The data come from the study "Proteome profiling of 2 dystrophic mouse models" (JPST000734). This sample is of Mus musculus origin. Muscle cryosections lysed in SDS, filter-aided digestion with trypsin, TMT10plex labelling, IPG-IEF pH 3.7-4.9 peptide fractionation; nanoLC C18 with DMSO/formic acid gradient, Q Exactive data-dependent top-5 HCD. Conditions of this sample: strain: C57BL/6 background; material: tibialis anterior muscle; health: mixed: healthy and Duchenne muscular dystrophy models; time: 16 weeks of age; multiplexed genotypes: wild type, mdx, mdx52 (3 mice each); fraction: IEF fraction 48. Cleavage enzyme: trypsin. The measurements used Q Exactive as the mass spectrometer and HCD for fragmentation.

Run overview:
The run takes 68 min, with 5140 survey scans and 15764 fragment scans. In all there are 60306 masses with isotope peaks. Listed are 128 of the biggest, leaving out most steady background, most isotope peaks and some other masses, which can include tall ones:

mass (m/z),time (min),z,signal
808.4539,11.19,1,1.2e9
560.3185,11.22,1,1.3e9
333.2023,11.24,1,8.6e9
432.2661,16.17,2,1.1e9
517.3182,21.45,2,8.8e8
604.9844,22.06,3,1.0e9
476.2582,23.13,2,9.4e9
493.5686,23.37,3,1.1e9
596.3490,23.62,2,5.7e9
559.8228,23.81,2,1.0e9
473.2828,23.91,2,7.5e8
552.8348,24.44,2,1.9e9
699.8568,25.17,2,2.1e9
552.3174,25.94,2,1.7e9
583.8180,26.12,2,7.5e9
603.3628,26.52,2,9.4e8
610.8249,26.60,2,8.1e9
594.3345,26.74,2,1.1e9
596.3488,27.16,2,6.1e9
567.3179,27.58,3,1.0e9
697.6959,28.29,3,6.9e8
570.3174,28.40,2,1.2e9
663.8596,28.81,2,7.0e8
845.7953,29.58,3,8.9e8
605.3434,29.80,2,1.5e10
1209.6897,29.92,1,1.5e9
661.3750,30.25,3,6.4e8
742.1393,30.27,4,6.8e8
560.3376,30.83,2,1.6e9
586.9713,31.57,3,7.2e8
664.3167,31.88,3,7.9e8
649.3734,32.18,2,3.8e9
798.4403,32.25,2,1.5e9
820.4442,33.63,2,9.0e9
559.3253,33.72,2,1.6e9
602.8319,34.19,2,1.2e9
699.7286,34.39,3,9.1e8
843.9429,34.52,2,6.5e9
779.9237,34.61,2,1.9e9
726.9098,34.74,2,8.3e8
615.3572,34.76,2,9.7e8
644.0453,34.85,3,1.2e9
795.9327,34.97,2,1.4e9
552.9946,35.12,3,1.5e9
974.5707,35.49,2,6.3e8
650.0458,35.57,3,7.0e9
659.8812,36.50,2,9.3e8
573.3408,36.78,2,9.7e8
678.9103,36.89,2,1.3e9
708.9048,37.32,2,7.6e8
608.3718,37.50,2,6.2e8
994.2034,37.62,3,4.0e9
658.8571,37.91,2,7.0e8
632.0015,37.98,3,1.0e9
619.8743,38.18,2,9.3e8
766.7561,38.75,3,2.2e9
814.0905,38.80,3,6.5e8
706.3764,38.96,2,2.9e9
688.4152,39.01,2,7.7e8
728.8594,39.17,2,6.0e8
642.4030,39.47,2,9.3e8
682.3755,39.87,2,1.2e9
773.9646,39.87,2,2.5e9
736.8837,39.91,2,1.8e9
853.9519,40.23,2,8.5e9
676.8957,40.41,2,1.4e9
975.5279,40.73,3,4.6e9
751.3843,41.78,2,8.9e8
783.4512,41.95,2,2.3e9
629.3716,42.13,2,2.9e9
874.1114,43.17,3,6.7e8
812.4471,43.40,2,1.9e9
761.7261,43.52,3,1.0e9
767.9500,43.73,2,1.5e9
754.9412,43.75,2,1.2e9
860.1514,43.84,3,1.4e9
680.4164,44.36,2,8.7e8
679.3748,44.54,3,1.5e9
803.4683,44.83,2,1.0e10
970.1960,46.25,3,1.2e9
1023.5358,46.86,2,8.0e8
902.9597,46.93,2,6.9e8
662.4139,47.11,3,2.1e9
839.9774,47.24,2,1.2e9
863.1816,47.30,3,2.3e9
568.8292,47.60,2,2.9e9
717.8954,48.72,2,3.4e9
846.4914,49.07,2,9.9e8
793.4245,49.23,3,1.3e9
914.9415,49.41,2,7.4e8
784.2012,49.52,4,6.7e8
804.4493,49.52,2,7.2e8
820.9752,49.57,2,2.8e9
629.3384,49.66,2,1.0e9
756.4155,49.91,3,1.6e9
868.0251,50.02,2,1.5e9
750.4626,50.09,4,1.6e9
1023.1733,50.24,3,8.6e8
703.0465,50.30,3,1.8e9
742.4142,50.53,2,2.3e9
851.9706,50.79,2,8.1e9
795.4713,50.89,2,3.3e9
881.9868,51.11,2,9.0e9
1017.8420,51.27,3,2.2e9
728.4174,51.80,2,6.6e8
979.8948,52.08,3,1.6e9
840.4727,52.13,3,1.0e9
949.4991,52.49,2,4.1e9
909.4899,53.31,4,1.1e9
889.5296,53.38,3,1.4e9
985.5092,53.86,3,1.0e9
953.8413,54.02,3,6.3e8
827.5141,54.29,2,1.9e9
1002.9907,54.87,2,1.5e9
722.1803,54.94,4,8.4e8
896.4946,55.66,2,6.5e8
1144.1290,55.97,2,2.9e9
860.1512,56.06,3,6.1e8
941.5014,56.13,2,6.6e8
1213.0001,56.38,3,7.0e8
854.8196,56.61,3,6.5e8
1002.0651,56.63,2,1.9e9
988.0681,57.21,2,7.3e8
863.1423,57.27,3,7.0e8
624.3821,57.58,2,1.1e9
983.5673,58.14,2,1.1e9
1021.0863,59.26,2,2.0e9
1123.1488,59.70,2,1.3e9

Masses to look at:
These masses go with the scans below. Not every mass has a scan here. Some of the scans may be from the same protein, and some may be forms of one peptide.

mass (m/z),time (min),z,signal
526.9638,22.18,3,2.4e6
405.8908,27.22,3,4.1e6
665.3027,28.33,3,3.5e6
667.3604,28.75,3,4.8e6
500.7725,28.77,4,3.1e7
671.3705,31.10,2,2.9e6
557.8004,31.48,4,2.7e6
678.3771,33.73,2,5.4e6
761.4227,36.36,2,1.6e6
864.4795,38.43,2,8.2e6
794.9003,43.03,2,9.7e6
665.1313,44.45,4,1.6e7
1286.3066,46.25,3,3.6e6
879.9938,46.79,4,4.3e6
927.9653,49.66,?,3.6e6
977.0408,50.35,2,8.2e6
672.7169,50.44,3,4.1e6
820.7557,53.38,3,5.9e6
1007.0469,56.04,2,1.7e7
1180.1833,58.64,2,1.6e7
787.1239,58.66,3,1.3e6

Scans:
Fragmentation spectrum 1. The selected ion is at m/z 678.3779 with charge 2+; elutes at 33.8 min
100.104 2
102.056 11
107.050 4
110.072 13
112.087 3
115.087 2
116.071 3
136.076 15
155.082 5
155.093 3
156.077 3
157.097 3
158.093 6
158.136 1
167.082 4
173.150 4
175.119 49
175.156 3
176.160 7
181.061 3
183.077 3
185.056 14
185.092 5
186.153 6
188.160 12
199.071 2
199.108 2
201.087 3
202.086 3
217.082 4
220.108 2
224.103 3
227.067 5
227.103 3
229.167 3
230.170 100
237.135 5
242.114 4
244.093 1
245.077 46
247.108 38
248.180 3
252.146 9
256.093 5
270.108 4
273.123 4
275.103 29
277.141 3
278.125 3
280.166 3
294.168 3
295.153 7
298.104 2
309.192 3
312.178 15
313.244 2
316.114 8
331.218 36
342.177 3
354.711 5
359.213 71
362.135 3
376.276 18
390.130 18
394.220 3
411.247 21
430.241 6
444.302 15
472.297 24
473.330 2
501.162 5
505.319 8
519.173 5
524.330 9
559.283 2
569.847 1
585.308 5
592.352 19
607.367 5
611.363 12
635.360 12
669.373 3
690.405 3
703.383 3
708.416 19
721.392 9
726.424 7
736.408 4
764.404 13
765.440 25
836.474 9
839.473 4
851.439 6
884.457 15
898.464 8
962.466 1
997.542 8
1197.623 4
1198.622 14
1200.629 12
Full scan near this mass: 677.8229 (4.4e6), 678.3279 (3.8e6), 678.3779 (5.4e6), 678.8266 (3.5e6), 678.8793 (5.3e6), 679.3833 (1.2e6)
Proposed peptide: no reliable match

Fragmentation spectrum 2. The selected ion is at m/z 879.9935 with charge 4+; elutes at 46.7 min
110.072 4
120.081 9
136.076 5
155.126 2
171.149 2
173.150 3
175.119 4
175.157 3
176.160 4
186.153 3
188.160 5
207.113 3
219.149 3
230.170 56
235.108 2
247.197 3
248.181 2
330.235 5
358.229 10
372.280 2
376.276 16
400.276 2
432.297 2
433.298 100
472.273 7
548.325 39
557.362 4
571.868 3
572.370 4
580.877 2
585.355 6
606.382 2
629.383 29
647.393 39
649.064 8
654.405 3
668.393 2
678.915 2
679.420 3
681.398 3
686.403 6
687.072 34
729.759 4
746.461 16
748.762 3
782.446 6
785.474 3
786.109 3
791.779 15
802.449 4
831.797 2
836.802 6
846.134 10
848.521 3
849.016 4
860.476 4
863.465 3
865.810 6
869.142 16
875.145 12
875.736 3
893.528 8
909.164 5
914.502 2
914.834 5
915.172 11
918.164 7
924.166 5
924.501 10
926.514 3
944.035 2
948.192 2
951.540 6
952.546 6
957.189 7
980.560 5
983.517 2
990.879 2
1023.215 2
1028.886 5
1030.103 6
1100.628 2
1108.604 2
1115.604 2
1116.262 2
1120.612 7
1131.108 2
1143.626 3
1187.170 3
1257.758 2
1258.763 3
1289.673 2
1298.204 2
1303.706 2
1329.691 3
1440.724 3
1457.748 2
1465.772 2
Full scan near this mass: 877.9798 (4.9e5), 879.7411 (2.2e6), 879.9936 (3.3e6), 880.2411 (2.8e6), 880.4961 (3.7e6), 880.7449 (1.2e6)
Proposed peptide: [+229.1629]-QNLTVK[+229.1629]DVTK[+229.1629]EDQGEYSFVVDGK[+229.1629] picked at isotope +1 (0.99)
Assigned peaks: 120.081 is imm F | 136.076 is imm Y | 207.113 is int. SF-CO | 230.170 is cleaved tag | 235.108 is int. SF | 330.235 is a1 | 358.229 is b1 | 376.276 is y1 | 433.298 is y2 | 472.273 is b2 | 548.325 is y3 | 557.362 is a3 | 571.868 is b6++ | 572.370 is b6++ isotope | 585.355 is b3 | 629.383 is b7++ | 647.393 is y4 | 668.393 is b4-H2O | 678.915 is b8++ | 679.420 is b8++ isotope | 686.403 is b4 | 687.072 is b12+++ | 729.759 is b13+++ | 746.461 is y5 | 748.762 is b14+++ | 785.474 is b5 | 791.779 is b15+++ | 846.134 is b16+++ | 875.145 is b17+++ | 893.528 is y6 | 924.166 is b18+++ | 924.501 is b18+++ isotope | 957.189 is b19+++ | 980.560 is y7 | 1030.103 is b12++ | 1143.626 is y8 | 1187.170 is b15++ | 1257.758 is b7 | 1258.763 is b7 isotope | 1303.706 is b17-NH3++ | 1329.691 is y10 | 1440.724 is y11-NH3 | 1457.748 is y11

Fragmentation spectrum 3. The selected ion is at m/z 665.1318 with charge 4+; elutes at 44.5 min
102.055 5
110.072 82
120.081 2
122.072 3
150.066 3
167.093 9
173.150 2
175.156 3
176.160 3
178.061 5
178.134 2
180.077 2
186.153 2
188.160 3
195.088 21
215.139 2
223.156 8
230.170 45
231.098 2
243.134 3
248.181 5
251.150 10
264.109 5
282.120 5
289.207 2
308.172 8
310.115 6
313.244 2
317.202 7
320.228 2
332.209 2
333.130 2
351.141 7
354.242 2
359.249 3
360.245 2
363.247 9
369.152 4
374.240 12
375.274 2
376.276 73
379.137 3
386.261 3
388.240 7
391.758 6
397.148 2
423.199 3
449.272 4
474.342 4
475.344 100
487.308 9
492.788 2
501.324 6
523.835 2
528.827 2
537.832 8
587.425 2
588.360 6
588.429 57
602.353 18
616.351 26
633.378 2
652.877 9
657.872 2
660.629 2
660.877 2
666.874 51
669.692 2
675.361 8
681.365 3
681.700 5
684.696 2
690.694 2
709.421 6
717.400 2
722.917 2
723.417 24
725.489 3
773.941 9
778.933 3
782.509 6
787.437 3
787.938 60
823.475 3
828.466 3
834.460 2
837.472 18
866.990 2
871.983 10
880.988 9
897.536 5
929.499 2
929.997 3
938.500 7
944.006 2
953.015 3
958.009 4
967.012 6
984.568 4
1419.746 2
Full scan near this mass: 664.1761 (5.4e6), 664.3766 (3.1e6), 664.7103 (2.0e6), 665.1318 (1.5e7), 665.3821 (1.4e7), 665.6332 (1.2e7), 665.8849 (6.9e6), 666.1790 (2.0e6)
Proposed peptide: [+229.1629]-SALDK[+229.1629]TEELEVSN[+0.9840]GHLVK[+229.1629] (0.99)
Assigned peaks: 102.055 is imm E | 110.072 is imm H | 167.093 is int. GH-CO | 195.088 is int. GH | 215.139 is int. EL-CO | 223.156 is int. HL-CO | 230.170 is cleaved tag | 231.098 is int. TE | 243.134 is int. EL | 251.150 is int. HL | 289.207 is a1 | 308.172 is int. GHL | 310.115 is int. N[+0.9840]GH | 317.202 is b1 | 359.249 is y1-NH3 | 360.245 is a2 | 363.247 is y4++ | 376.276 is y1 | 388.240 is b2 | 391.758 is y5++ | 397.148 is int. SN[+0.9840]GH | 423.199 is int. N[+0.9840]GHL | 449.272 is y6++ | 475.344 is y2 | 487.308 is b5++ | 492.788 is y7++ | 501.324 is b3 | 528.827 is b6-H2O++ | 537.832 is b6++ | 588.429 is y3 | 602.353 is b7++ | 616.351 is b4 | 657.872 is b8-H2O++ | 660.629 is precursor-H2O++++ | 660.877 is precursor-NH3++++ | 666.874 is b8++ | 690.694 is b15+++ | 717.400 is int. K[+229.1629]TEE | 723.417 is b9++ | 725.489 is y4 | 778.933 is b10-H2O++ | 782.509 is y5 | 787.938 is b10++ | 828.466 is b11-H2O++ | 837.472 is b11++ | 871.983 is b12-H2O++ | 880.988 is b12++ | 897.536 is y6 | 929.499 is b13-H2O++ | 929.997 is b13-NH3++ | 938.500 is b13++ | 958.009 is b14-H2O++ | 967.012 is b14++ | 984.568 is y7

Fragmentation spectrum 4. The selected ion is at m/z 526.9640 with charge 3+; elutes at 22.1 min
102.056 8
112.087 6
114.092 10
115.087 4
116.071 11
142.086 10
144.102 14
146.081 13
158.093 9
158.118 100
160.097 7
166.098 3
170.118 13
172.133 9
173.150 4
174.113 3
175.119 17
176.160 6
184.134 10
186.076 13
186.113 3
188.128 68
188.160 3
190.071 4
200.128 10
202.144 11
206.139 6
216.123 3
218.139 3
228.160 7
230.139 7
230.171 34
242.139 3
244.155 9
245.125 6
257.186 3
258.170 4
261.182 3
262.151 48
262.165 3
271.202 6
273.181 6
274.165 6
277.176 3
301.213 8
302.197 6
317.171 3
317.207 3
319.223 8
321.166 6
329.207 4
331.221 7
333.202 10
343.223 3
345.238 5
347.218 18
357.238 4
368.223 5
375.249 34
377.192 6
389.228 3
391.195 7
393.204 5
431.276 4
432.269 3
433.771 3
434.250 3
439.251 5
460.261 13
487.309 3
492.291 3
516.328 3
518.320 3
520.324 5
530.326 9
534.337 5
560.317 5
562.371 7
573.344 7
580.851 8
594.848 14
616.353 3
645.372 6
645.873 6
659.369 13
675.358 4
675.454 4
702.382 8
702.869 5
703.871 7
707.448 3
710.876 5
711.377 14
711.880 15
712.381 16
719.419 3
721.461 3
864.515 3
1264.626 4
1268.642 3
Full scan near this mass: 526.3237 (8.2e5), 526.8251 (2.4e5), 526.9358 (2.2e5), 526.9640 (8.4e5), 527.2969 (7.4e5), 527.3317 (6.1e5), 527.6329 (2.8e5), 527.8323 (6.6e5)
Proposed peptide: [+229.1629]-TELEK[+229.1629]EESR (0.99)
Assigned peaks: 102.056 is imm E | 112.087 is imm R-NH3 | 158.093 is y1-NH3 | 175.119 is y1 | 230.171 is cleaved tag | 245.125 is y2-NH3 | 262.151 is y2 | 331.221 is b1 | 391.195 is y3 | 432.269 is a2 | 439.251 is y5++ | 460.261 is b2 | 530.326 is b5++ | 560.317 is y7++ | 573.344 is b3 | 594.848 is b6++ | 659.369 is b7++ | 702.382 is b4

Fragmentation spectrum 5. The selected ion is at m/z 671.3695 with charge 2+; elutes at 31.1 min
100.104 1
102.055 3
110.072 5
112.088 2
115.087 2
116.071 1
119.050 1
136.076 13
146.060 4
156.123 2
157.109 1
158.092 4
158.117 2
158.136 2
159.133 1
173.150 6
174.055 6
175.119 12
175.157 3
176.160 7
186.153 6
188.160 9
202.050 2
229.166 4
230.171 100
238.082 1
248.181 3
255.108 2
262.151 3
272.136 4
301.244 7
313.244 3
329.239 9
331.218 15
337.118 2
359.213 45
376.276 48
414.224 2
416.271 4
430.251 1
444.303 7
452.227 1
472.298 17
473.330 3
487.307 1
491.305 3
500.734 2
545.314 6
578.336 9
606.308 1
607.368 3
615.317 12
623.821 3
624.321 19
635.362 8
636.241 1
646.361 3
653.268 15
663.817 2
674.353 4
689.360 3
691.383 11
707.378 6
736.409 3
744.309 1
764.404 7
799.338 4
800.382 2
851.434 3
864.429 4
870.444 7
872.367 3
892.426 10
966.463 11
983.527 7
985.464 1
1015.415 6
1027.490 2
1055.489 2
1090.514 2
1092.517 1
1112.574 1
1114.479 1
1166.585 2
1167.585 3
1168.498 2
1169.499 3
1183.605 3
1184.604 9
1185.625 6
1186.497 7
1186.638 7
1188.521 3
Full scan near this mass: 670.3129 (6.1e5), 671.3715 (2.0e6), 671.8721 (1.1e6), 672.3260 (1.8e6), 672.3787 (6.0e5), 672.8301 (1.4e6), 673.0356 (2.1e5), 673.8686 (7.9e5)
Proposed peptide: [+229.1629]-EIYESDK[+229.1629] (0.99)
Assigned peaks: 102.055 is imm E | 136.076 is imm Y | 230.171 is cleaved tag | 331.218 is a1 | 359.213 is b1 | 376.276 is y1 | 444.303 is a2 | 472.298 is b2 | 491.305 is y2 | 578.336 is y3 | 607.368 is a3 | 635.362 is b3 | 707.378 is y4 | 736.409 is a4 | 764.404 is b4 | 851.434 is b5 | 870.444 is y5 | 966.463 is b6 | 983.527 is y6

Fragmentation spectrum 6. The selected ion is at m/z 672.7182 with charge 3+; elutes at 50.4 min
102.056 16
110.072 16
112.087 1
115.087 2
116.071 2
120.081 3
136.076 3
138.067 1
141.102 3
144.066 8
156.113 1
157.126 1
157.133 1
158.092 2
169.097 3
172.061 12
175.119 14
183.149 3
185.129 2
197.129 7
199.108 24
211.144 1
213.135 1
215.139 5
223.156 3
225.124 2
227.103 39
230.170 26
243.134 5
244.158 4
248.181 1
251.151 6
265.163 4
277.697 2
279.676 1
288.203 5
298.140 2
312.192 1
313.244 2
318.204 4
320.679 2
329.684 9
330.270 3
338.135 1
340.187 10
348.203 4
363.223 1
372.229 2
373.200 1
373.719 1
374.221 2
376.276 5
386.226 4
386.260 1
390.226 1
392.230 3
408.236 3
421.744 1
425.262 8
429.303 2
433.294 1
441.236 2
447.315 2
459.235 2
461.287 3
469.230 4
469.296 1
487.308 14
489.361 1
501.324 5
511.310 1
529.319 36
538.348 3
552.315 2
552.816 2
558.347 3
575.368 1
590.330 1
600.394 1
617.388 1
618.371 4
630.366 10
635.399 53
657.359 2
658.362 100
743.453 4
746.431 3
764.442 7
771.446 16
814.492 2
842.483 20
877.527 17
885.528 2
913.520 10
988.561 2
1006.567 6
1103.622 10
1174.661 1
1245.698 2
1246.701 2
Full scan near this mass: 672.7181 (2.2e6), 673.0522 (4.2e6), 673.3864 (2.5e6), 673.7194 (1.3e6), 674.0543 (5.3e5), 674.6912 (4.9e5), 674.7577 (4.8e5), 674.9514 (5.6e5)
Proposed peptide: [+229.1629]-AK[+100.0160]EIAAPELEPLHLR (0.90)
Assigned peaks: 102.056 is imm E | 110.072 is imm H | 112.087 is imm R-NH3 | 141.102 is int. AP-CO | 157.133 is int. IA-CO | 158.092 is y1-NH3 | 169.097 is int. AP | 175.119 is y1 | 183.149 is int. PL-CO | 185.129 is int. IA | 199.108 is int. PE-CO | 211.144 is int. PL | 213.135 is y3++ | 215.139 is int. EI-CO | 223.156 is int. LH-CO | 225.124 is int. EI-H2O | 227.103 is int. PE | 230.170 is cleaved tag | 243.134 is int. EI | 251.151 is int. LH | 265.163 is b2++ | 288.203 is y2 | 298.140 is int. APE | 318.204 is y5++ | 320.679 is b3-H2O++ | 329.684 is b3++ | 340.187 is int. PEL | 348.203 is int. PLH | 373.719 is y6-H2O++ | 386.226 is b4++ | 408.236 is y3-NH3 | 421.744 is b5++ | 425.262 is y3 | 461.287 is int. PLHL | 469.230 is int. PELE | 501.324 is a2 | 511.310 is b2-H2O | 529.319 is b2 | 538.348 is y4 | 552.315 is y9++ | 552.816 is y9++ isotope | 618.371 is y5-NH3 | 630.366 is a3 | 635.399 is y5 | 658.362 is b3 | 743.453 is a4 | 746.431 is y6-H2O | 764.442 is y6 | 771.446 is b4 | 814.492 is a5 | 842.483 is b5 | 877.527 is y7 | 885.528 is a6 | 913.520 is b6 | 988.561 is y8-H2O | 1006.567 is y8 | 1103.622 is y9 | 1174.661 is y10 | 1245.698 is y11 | 1246.701 is y11 isotope

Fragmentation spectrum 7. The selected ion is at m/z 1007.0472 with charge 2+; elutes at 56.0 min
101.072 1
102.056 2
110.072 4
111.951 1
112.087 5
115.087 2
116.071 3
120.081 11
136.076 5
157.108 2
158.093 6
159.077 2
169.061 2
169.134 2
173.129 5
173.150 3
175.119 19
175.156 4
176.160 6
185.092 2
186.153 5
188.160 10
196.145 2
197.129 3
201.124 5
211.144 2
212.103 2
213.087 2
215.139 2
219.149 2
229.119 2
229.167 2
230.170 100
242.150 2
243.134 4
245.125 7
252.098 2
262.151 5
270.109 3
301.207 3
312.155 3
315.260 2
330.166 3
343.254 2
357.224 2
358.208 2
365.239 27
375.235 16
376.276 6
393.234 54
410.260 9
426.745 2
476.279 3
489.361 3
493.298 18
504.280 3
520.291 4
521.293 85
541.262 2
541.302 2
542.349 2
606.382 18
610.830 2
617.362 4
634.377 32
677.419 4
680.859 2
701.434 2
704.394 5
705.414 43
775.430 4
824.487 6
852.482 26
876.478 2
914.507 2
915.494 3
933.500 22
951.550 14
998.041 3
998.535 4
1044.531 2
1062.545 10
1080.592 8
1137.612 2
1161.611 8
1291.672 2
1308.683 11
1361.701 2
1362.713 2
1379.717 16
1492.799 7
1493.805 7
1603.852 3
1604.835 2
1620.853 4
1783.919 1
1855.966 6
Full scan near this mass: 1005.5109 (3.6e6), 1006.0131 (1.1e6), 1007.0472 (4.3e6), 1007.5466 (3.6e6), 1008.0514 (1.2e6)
Proposed peptide: [+229.1629]-YQIAFVEGTASLEISR (0.99)
Assigned peaks: 101.072 is imm Q | 102.056 is imm E | 112.087 is imm R-NH3 | 120.081 is imm F | 136.076 is imm Y | 157.108 is y1-H2O | 158.093 is y1-NH3 | 159.077 is int. GT | 173.129 is int. SL-CO | 175.119 is y1 | 201.124 is int. SL | 215.139 is int. LE-CO | 229.119 is int. VE | 230.170 is cleaved tag | 242.150 is int. QI | 243.134 is int. LE | 245.125 is y2-NH3 | 262.151 is y2 | 312.155 is int. SLE-H2O | 330.166 is int. SLE | 357.224 is y3-H2O | 358.208 is y3-NH3 | 365.239 is a1 | 375.235 is y3 | 393.234 is b1 | 493.298 is a2 | 504.280 is y4 | 521.293 is b2 | 606.382 is a3 | 617.362 is y5 | 634.377 is b3 | 677.419 is a4 | 704.394 is y6 | 705.414 is b4 | 775.430 is y7 | 824.487 is a5 | 852.482 is b5 | 876.478 is y8 | 915.494 is y9-H2O | 933.500 is y9 | 951.550 is b6 | 998.041 is precursor-H2O++ | 998.535 is precursor-NH3++ | 1044.531 is y10-H2O | 1062.545 is y10 | 1080.592 is b7 | 1137.612 is b8 | 1161.611 is y11 | 1308.683 is y12 | 1361.701 is y13-H2O | 1362.713 is y13-H2O isotope | 1379.717 is y13 | 1492.799 is y14 | 1493.805 is y14 isotope | 1620.853 is y15

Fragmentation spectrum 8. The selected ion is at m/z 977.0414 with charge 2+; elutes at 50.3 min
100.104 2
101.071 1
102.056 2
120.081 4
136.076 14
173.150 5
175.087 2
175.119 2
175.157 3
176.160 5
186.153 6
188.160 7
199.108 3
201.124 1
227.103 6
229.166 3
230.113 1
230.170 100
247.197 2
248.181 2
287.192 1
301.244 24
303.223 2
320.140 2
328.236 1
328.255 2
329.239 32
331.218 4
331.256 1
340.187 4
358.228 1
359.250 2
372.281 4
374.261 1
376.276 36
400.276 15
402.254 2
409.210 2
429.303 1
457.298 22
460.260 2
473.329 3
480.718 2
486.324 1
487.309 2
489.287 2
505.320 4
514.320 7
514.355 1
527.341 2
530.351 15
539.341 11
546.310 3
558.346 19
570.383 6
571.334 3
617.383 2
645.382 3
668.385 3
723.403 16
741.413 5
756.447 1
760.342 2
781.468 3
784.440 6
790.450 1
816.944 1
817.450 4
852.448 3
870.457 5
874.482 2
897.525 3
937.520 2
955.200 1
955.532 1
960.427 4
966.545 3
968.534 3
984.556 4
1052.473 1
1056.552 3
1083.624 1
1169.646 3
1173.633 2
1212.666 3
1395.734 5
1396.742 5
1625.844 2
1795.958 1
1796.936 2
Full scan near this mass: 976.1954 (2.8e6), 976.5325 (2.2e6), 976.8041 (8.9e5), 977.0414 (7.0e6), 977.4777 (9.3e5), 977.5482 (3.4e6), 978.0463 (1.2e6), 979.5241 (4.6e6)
Proposed peptide: [+229.1629]-VAGTPELSVEW[+15.9949]YK[+229.1629] (0.90)
Assigned peaks: 102.056 is imm E | 136.076 is imm Y | 199.108 is int. TP | 201.124 is int. LS | 227.103 is int. PE | 230.113 is int. AGT | 230.170 is cleaved tag | 301.244 is a1 | 329.239 is b1 | 340.187 is int. PEL | 359.250 is y1-NH3 | 372.281 is a2 | 376.276 is y1 | 400.276 is b2 | 429.303 is a3 | 457.298 is b3 | 530.351 is a4 | 539.341 is y2 | 558.346 is b4 | 723.403 is y3-H2O | 741.413 is y3 | 756.447 is a6 | 784.440 is b6 | 852.448 is y4-H2O | 870.457 is y4 | 897.525 is b7 | 966.545 is b8-H2O | 968.534 is precursor-NH3++ | 984.556 is b8 | 1056.552 is y6 | 1083.624 is b9 | 1169.646 is y7 | 1212.666 is b10 | 1395.734 is y9 | 1396.742 is b11-H2O

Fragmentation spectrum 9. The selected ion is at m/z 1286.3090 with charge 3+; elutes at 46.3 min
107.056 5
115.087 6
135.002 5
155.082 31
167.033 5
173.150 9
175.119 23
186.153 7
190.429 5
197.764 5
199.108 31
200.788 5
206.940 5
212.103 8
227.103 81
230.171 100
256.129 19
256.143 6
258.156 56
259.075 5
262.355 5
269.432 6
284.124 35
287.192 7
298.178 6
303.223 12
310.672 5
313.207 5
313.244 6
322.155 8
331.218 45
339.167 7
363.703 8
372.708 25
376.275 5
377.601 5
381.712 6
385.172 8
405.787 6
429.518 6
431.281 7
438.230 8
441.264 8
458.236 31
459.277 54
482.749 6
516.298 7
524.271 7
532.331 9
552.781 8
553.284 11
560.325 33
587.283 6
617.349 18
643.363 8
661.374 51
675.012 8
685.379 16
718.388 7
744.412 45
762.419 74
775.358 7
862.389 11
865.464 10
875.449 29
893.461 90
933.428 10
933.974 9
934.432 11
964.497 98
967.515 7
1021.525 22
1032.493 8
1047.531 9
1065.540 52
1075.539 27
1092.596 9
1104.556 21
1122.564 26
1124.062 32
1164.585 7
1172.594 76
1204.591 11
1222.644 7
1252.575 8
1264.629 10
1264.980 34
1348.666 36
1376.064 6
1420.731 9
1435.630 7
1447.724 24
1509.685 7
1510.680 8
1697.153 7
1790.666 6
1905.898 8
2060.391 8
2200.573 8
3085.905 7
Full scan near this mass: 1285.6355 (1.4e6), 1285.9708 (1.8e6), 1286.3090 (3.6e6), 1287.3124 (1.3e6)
Proposed peptide: [+229.1629]-TQTTTMATGPEVPPPWK[+229.1629]QEGYVASSTEAEM[+15.9949]R picked at isotope +2 (0.85)
Assigned peaks: 155.082 is int. GP | 175.119 is y1 | 199.108 is int. PE-CO | 227.103 is int. PE | 230.171 is cleaved tag | 256.129 is int. TGP | 258.156 is y2-CH4SO | 284.124 is int. GPE | 303.223 is a1 | 322.155 is y2 | 331.218 is b1 | 385.172 is int. TGPE | 431.281 is a2 | 441.264 is b2-H2O | 458.236 is y4-CH4SO | 459.277 is b2 | 532.331 is a3 | 560.325 is b3 | 587.283 is y5-CH4SO | 643.363 is b4-H2O | 661.374 is b4 | 744.412 is b5-H2O | 762.419 is b5 | 775.358 is y7-CH4SO | 862.389 is y8-CH4SO | 865.464 is a6 | 875.449 is b6-H2O | 893.461 is b6 | 933.428 is y9-CH4SO | 934.432 is y9-CH4SO isotope | 964.497 is b7 | 1032.493 is y10-CH4SO | 1047.531 is b8-H2O | 1065.540 is b8 | 1104.556 is b9-H2O | 1122.564 is b9 | 1172.594 is y19-CH4SO++ | 1204.591 is y19++ | 1252.575 is y12-CH4SO | 1348.666 is b11 | 1420.731 is b22-H2O++ | 1447.724 is b12 | 1509.685 is y14-CH4SO | 1510.680 is y14-CH4SO isotope

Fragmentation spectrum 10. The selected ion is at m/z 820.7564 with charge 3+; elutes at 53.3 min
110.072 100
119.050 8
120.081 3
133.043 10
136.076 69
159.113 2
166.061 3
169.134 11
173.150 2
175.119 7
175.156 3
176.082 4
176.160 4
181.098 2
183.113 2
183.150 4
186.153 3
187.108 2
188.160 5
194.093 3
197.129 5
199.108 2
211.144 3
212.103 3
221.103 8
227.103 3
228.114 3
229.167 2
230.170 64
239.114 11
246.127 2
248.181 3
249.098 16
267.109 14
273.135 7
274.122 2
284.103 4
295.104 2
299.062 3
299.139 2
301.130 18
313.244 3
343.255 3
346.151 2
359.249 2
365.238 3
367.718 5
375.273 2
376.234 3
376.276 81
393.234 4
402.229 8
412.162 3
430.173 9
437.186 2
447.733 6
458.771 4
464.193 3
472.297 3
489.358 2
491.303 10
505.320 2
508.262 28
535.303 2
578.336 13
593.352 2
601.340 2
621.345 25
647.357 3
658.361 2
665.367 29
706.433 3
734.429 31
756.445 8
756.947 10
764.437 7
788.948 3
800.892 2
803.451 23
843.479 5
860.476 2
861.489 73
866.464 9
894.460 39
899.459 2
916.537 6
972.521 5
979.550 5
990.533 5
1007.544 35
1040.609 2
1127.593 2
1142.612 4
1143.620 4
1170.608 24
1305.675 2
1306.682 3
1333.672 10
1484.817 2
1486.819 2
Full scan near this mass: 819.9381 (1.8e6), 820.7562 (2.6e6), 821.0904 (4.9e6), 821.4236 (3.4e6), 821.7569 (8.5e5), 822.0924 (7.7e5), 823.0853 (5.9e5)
Proposed peptide: [+229.1629]-YDLLC[+57.0215]LYYHEPVSSDK[+229.1629] (0.99)
Assigned peaks: 110.072 is imm H | 133.043 is imm C(cam) | 136.076 is imm Y | 159.113 is int. VS-CO | 169.134 is int. PV-CO | 187.108 is int. VS | 197.129 is int. PV | 199.108 is int. EP-CO | 227.103 is int. EP | 230.170 is cleaved tag | 239.114 is int. HE-CO | 246.127 is int. LC[+57.0215]-CO | 249.098 is int. HE-H2O | 267.109 is int. HE | 273.135 is int. YH-CO | 274.122 is int. LC[+57.0215] | 301.130 is int. YH | 359.249 is y1-NH3 | 365.238 is a1 | 376.276 is y1 | 393.234 is b1 | 412.162 is int. YHE-H2O | 430.173 is int. YHE | 437.186 is int. C[+57.0215]LY | 464.193 is int. YYH | 491.303 is y2 | 508.262 is b2 | 578.336 is y3 | 593.352 is a3 | 621.345 is b3 | 647.357 is y4-H2O | 665.367 is y4 | 706.433 is a4 | 734.429 is b4 | 764.437 is y5 | 843.479 is y6-H2O | 861.489 is y6 | 866.464 is a5 | 894.460 is b5 | 972.521 is y7-H2O | 979.550 is a6 | 990.533 is y7 | 1007.544 is b6 | 1127.593 is y8 | 1142.612 is a7 | 1143.620 is a7 isotope | 1170.608 is b7 | 1305.675 is a8 | 1306.682 is a8 isotope | 1333.672 is b8

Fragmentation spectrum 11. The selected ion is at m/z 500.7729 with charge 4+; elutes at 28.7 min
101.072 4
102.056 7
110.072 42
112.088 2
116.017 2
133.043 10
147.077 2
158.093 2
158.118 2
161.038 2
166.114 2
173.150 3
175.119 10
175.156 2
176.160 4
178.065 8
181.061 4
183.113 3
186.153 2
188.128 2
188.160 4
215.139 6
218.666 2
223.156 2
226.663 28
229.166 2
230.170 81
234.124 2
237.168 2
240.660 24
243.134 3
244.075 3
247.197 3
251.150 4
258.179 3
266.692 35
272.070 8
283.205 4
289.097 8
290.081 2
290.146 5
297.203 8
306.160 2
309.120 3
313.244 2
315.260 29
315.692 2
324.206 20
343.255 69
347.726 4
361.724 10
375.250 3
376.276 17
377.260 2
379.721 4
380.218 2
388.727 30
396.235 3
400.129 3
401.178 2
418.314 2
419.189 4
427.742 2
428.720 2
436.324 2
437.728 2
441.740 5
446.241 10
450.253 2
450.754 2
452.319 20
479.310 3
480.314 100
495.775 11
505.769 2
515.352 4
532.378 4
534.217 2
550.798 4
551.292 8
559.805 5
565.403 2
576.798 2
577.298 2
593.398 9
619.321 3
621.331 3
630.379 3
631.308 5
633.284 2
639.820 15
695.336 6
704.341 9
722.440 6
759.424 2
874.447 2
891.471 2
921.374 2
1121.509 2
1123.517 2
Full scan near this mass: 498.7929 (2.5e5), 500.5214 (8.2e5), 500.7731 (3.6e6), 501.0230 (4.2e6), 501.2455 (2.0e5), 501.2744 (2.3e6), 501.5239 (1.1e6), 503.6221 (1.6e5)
Proposed peptide: [+229.1629]-IHLEC[+57.0215]QVDEDRK[+229.1629] (0.99)
Assigned peaks: 101.072 is imm Q | 102.056 is imm E | 110.072 is imm H | 112.088 is imm R-NH3 | 133.043 is imm C(cam) | 215.139 is int. LE-CO | 223.156 is int. HL-CO | 230.170 is cleaved tag | 240.660 is b2++ | 243.134 is int. LE | 251.150 is int. HL | 258.179 is y2-NH3++ | 266.692 is y2++ | 272.070 is int. EC[+57.0215]-H2O | 289.097 is int. C[+57.0215]Q | 290.081 is int. EC[+57.0215] | 297.203 is b3++ | 315.260 is a1 | 315.692 is y3-NH3++ | 324.206 is y3++ | 343.255 is b1 | 361.724 is b4++ | 376.276 is y1 | 379.721 is y4-H2O++ | 380.218 is y4-NH3++ | 388.727 is y4++ | 401.178 is int. EDR | 437.728 is y5-NH3++ | 441.740 is b5++ | 446.241 is y5++ | 452.319 is a2 | 480.314 is b2 | 495.775 is y6++ | 505.769 is b6++ | 515.352 is y2-NH3 | 532.378 is y2 | 550.798 is y7-H2O++ | 551.292 is y7-NH3++ | 559.805 is y7++ | 565.403 is a3 | 593.398 is b3 | 630.379 is y3-NH3 | 631.308 is y8-NH3++ | 639.820 is y8++ | 695.336 is y9-H2O++ | 704.341 is y9++ | 722.440 is b4 | 759.424 is y4-NH3 | 874.447 is y5-NH3 | 891.471 is y5

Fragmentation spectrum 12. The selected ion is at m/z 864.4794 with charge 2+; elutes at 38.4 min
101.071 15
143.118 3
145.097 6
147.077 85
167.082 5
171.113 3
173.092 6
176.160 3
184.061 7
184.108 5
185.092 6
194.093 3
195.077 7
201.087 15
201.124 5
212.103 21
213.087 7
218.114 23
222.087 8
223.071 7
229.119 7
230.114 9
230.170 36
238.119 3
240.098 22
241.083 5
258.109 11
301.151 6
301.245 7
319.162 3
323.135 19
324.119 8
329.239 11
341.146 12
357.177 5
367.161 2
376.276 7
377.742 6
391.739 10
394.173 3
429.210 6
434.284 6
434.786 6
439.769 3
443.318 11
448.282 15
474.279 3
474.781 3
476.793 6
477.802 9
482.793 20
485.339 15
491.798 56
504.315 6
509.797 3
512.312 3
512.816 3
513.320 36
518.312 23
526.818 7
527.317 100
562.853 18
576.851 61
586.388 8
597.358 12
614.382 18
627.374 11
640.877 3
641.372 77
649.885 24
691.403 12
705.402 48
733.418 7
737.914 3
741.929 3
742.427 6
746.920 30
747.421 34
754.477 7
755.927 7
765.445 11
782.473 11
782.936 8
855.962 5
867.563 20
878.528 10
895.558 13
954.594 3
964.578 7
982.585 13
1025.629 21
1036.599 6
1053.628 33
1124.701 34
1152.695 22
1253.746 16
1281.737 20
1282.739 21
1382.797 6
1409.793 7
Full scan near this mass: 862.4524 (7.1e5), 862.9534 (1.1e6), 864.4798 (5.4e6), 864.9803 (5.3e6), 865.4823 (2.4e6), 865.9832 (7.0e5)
Proposed peptide: [+229.1629]-VREPAISAVEQTAQ (0.99)
Assigned peaks: 101.071 is imm Q | 143.118 is int. AV-CO | 145.097 is int. TA-CO | 147.077 is y1 | 171.113 is int. AV | 173.092 is int. TA | 201.087 is y2-NH3 | 201.124 is int. IS | 212.103 is int. QT-H2O | 218.114 is y2 | 229.119 is int. VE | 230.114 is int. QT | 230.170 is cleaved tag | 240.098 is int. EQ-H2O | 258.109 is int. EQ | 301.151 is y3-H2O | 301.245 is a1 | 319.162 is y3 | 329.239 is b1 | 357.177 is int. VEQ | 429.210 is y4-H2O | 482.793 is b7-H2O++ | 485.339 is b2 | 491.798 is b7++ | 518.312 is b8-H2O++ | 527.317 is b8++ | 576.851 is b9++ | 586.388 is a3 | 597.358 is b3-NH3 | 614.382 is b3 | 641.372 is b10++ | 705.402 is b11++ | 746.920 is b12-H2O++ | 747.421 is b12-H2O++ isotope | 754.477 is a5 | 755.927 is b12++ | 765.445 is b5-NH3 | 782.473 is b5 | 782.936 is b13-NH3++ | 855.962 is precursor-NH3++ | 867.563 is a6 | 878.528 is b6-NH3 | 895.558 is b6 | 954.594 is a7 | 964.578 is b7-H2O | 982.585 is b7 | 1025.629 is a8 | 1036.599 is b8-NH3 | 1053.628 is b8 | 1124.701 is a9 | 1152.695 is b9 | 1253.746 is a10 | 1281.737 is b10 | 1282.739 is b10 isotope | 1409.793 is b11

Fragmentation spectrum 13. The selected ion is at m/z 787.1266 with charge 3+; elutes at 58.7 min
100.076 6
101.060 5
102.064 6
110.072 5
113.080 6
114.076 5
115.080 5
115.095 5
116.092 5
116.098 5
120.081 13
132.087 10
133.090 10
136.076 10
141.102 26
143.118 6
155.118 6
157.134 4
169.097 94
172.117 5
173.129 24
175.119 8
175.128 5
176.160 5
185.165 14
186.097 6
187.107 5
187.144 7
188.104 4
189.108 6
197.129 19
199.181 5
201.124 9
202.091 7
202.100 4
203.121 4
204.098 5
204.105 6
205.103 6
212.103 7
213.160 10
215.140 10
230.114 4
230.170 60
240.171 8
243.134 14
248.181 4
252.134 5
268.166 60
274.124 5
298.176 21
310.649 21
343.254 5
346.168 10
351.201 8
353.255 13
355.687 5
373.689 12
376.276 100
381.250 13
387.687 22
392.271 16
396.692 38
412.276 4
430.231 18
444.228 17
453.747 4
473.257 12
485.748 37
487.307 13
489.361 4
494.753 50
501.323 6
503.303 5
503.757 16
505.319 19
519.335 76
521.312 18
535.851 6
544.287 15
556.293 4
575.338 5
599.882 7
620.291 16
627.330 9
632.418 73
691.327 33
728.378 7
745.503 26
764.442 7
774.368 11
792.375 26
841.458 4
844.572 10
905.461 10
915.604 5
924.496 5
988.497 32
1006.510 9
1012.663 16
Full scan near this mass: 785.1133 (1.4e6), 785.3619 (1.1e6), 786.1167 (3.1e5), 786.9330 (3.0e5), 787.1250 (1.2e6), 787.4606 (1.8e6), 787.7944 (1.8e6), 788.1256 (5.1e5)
Proposed peptide: [+229.1629]-ENM[+15.9949]ATLTVLEPAVIIE[+14.0157]K[+229.1629] (0.90)
Assigned peaks: 230.170 is cleaved tag | 268.166 is int. PAV | 376.276 is y1 | 381.250 is int. PAVI | 473.257 is b2 | 501.323 is y2-H2O | 519.335 is y2 | 556.293 is b3-CH4SO | 620.291 is b3 | 627.330 is b4-CH4SO | 632.418 is y3 | 691.327 is b4 | 728.378 is b5-CH4SO | 745.503 is y4 | 774.368 is b5-H2O | 792.375 is b5 | 841.458 is b6-CH4SO | 844.572 is y5 | 905.461 is b6 | 915.604 is y6 | 988.497 is b7-H2O | 1006.510 is b7 | 1012.663 is y7

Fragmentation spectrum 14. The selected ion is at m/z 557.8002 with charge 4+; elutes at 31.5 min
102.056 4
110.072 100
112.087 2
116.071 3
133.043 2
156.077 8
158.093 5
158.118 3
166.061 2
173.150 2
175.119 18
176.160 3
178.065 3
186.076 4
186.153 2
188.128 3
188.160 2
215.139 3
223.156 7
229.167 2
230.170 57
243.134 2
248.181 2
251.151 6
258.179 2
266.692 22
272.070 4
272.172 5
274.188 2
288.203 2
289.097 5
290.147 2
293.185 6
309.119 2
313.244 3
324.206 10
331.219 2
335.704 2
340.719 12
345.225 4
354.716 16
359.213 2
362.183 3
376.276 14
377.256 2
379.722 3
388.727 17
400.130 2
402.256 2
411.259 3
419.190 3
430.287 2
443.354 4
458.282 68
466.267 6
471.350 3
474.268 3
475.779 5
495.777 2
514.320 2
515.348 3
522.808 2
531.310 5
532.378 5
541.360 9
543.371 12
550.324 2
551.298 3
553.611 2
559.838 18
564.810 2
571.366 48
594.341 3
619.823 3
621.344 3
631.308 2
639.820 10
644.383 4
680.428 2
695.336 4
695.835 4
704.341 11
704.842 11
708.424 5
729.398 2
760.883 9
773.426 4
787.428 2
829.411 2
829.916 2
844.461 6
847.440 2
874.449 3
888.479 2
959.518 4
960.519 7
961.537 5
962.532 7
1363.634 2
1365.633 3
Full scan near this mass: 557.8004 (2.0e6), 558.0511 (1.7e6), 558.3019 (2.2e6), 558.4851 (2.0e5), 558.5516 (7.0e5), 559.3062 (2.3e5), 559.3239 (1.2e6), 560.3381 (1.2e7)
Compared with scan 11, this peptide measures about 228.11 Da heavier. The peaks in common include scan 11's y1, y2, y2++, y3++, y4++, y6++, y8++ and y9++. Moved by the same mass, divided by the ion's charge: scan 11's b1 to 571.366 (b2 here), b2 to 708.424 (b3 here), b2++ to 354.716 (b3++ here), b3++ to 411.259 (b4++ here), b4++ to 475.779 (b5++ here).
Proposed peptide: [+229.1629]-K[+100.0160]IHLEC[+57.0215]QVDEDRK[+229.1629] (0.90)
Assigned peaks: 102.056 is imm E | 110.072 is imm H | 112.087 is imm R-NH3 | 133.043 is imm C(cam) | 215.139 is int. LE-CO | 223.156 is int. IH-CO | 230.170 is cleaved tag | 243.134 is int. LE | 251.151 is int. IH | 258.179 is y2-NH3++ | 266.692 is y2++ | 289.097 is int. C[+57.0215]Q | 324.206 is y3++ | 354.716 is b3++ | 376.276 is y1 | 379.722 is y4-H2O++ | 388.727 is y4++ | 402.256 is b4-H2O++ | 411.259 is b4++ | 430.287 is a1 | 458.282 is b1 | 475.779 is b5++ | 495.777 is y6++ | 515.348 is y2-NH3 | 532.378 is y2 | 543.371 is a2 | 571.366 is b2 | 619.823 is b7++ | 631.308 is y8-NH3++ | 639.820 is y8++ | 680.428 is a3 | 695.336 is y9-H2O++ | 695.835 is y9-H2O++ isotope | 704.341 is y9++ | 704.842 is y9++ isotope | 708.424 is b3 | 760.883 is y10++ | 829.411 is y11++ | 829.916 is y11++ isotope | 874.449 is y5-NH3

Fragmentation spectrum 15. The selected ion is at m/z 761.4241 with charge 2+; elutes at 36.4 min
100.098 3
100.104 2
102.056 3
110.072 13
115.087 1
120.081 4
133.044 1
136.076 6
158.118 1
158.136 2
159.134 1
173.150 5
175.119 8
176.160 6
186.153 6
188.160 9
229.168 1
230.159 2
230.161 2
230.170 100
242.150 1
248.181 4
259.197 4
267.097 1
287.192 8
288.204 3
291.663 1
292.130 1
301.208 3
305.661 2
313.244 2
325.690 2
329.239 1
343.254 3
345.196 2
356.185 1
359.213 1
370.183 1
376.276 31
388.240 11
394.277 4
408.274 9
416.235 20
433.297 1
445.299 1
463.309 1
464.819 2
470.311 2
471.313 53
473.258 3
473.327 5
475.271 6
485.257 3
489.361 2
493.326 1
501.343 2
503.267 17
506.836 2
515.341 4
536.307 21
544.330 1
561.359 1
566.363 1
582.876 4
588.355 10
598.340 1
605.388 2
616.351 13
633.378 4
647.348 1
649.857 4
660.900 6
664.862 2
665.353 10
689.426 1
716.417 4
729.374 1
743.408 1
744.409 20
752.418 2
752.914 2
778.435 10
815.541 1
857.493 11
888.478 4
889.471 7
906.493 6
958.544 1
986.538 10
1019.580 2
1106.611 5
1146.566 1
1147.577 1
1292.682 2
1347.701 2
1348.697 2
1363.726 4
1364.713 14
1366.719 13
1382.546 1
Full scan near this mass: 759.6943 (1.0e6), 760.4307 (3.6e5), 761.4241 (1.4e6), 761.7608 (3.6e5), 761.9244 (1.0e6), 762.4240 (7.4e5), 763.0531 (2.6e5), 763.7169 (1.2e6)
Proposed peptide: [+229.1629]-GESIQLEC[+57.0215]K[+229.1629] (0.99)
Assigned peaks: 102.056 is imm E | 133.044 is imm C(cam) | 230.170 is cleaved tag | 259.197 is a1 | 287.192 is b1 | 376.276 is y1 | 388.240 is a2 | 416.235 is b2 | 475.271 is a3 | 485.257 is b3-H2O | 503.267 is b3 | 536.307 is y2 | 588.355 is a4 | 598.340 is b4-H2O | 616.351 is b4 | 665.353 is y3 | 716.417 is a5 | 744.409 is b5 | 752.418 is precursor-H2O++ | 752.914 is precursor-NH3++ | 778.435 is y4 | 857.493 is b6 | 888.478 is y5-H2O | 889.471 is y5-NH3 | 906.493 is y5 | 958.544 is a7 | 986.538 is b7 | 1019.580 is y6 | 1106.611 is y7 | 1146.566 is b8 | 1147.577 is b8 isotope

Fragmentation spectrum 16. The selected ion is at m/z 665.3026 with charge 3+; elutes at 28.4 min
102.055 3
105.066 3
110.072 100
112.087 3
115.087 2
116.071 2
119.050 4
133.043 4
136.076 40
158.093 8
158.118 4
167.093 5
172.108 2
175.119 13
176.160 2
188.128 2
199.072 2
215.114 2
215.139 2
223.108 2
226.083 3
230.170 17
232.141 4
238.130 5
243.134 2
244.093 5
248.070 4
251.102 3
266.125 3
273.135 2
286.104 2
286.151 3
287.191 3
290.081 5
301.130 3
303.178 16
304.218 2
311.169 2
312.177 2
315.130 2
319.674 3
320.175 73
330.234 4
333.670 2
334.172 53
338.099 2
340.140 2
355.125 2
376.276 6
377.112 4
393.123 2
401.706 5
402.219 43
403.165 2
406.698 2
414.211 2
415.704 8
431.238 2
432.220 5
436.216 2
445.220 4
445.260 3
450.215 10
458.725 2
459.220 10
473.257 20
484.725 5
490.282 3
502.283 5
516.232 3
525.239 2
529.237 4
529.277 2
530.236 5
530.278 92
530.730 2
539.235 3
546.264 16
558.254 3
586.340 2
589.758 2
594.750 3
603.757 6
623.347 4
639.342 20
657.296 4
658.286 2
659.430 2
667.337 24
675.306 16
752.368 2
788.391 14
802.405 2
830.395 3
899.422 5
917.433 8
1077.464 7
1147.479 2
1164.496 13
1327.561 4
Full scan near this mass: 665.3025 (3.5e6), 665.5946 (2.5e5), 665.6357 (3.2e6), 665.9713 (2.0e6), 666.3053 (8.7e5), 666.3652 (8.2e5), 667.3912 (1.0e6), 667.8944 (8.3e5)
Proposed peptide: [+229.1629]-GDAGHYSC[+57.0215]EIENEAGR (0.99)
Assigned peaks: 102.055 is imm E | 110.072 is imm H | 112.087 is imm R-NH3 | 133.043 is imm C(cam) | 136.076 is imm Y | 158.093 is y1-NH3 | 175.119 is y1 | 215.114 is y2-NH3 | 215.139 is int. EI-CO | 223.108 is int. YS-CO | 226.083 is int. EN-H2O | 230.170 is cleaved tag | 232.141 is y2 | 243.134 is int. EI | 244.093 is int. EN | 248.070 is int. SC[+57.0215] | 251.102 is int. YS | 266.125 is int. AGH | 273.135 is int. HY-CO | 286.151 is y3-NH3 | 287.191 is b1 | 290.081 is int. C[+57.0215]E | 301.130 is int. HY | 303.178 is y3 | 315.130 is int. NEA | 334.172 is b5++ | 377.112 is int. SC[+57.0215]E | 402.219 is b2 | 403.165 is int. C[+57.0215]EI | 406.698 is b6-H2O++ | 414.211 is y4-H2O | 415.704 is b6++ | 432.220 is y4 | 445.260 is a3 | 450.215 is b7-H2O++ | 459.220 is b7++ | 473.257 is b3 | 502.283 is a4 | 529.237 is y5-NH3 | 530.278 is b4 | 539.235 is b8++ | 546.264 is y5 | 594.750 is b9-H2O++ | 603.757 is b9++ | 639.342 is a5 | 657.296 is y6-H2O | 658.286 is y6-NH3 | 667.337 is b5 | 675.306 is y6 | 788.391 is y7 | 802.405 is a6 | 830.395 is b6 | 899.422 is b7-H2O | 917.433 is b7 | 1077.464 is b8 | 1147.479 is y10-NH3 | 1164.496 is y10 | 1327.561 is y11

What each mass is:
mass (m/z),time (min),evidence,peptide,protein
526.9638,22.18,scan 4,[+229.1629]-TELEK[+229.1629]EESR,Tnni2
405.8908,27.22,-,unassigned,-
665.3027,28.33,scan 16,[+229.1629]-GDAGHYSC[+57.0215]EIENEAGR,Ttn
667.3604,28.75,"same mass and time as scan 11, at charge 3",[+229.1629]-IHLEC[+57.0215]QVDEDRK[+229.1629],Ttn
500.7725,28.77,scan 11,[+229.1629]-IHLEC[+57.0215]QVDEDRK[+229.1629],Ttn
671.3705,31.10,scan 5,[+229.1629]-EIYESDK[+229.1629],Ttn
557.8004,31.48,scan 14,[+229.1629]-K[+100.0160]IHLEC[+57.0215]QVDEDRK[+229.1629],Ttn
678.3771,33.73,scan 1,unassigned,-
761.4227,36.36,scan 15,[+229.1629]-GESIQLEC[+57.0215]K[+229.1629],Ttn
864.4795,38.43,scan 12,[+229.1629]-VREPAISAVEQTAQ,Ttn
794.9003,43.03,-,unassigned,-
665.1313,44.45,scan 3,[+229.1629]-SALDK[+229.1629]TEELEVSN[+0.9840]GHLVK[+229.1629],Lrrfip1 (or a close relative)
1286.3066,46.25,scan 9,[+229.1629]-TQTTTMATGPEVPPPWK[+229.1629]QEGYVASSTEAEM[+15.9949]R picked at isotope +2,Ttn
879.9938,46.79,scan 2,[+229.1629]-QNLTVK[+229.1629]DVTK[+229.1629]EDQGEYSFVVDGK[+229.1629] picked at isotope +1,Ttn
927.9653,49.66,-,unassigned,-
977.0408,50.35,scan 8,[+229.1629]-VAGTPELSVEW[+15.9949]YK[+229.1629],Ttn
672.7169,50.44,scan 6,[+229.1629]-AK[+100.0160]EIAAPELEPLHLR,Ttn
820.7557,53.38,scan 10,[+229.1629]-YDLLC[+57.0215]LYYHEPVSSDK[+229.1629],Casq2
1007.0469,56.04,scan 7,[+229.1629]-YQIAFVEGTASLEISR,Ttn
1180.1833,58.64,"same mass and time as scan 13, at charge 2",[+229.1629]-ENM[+15.9949]ATLTVLEPAVIIE[+14.0157]K[+229.1629],Ttn
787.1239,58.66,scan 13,[+229.1629]-ENM[+15.9949]ATLTVLEPAVIIE[+14.0157]K[+229.1629],Ttn

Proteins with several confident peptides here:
- Scans 2, 5, 6, 7, 8, 9, 11, 12, 13, 14, 15 and 16: 12 peptides of Titin (Ttn, A2ASS6). These scans cover residues 329-359, 437-450, 1675-1689, 2327-2349, 4383-4389, 4548-4560, 5047-5062, 6581-6597, 6615-6627, 6939-6954 and 7267-7275 of its 35213 residues.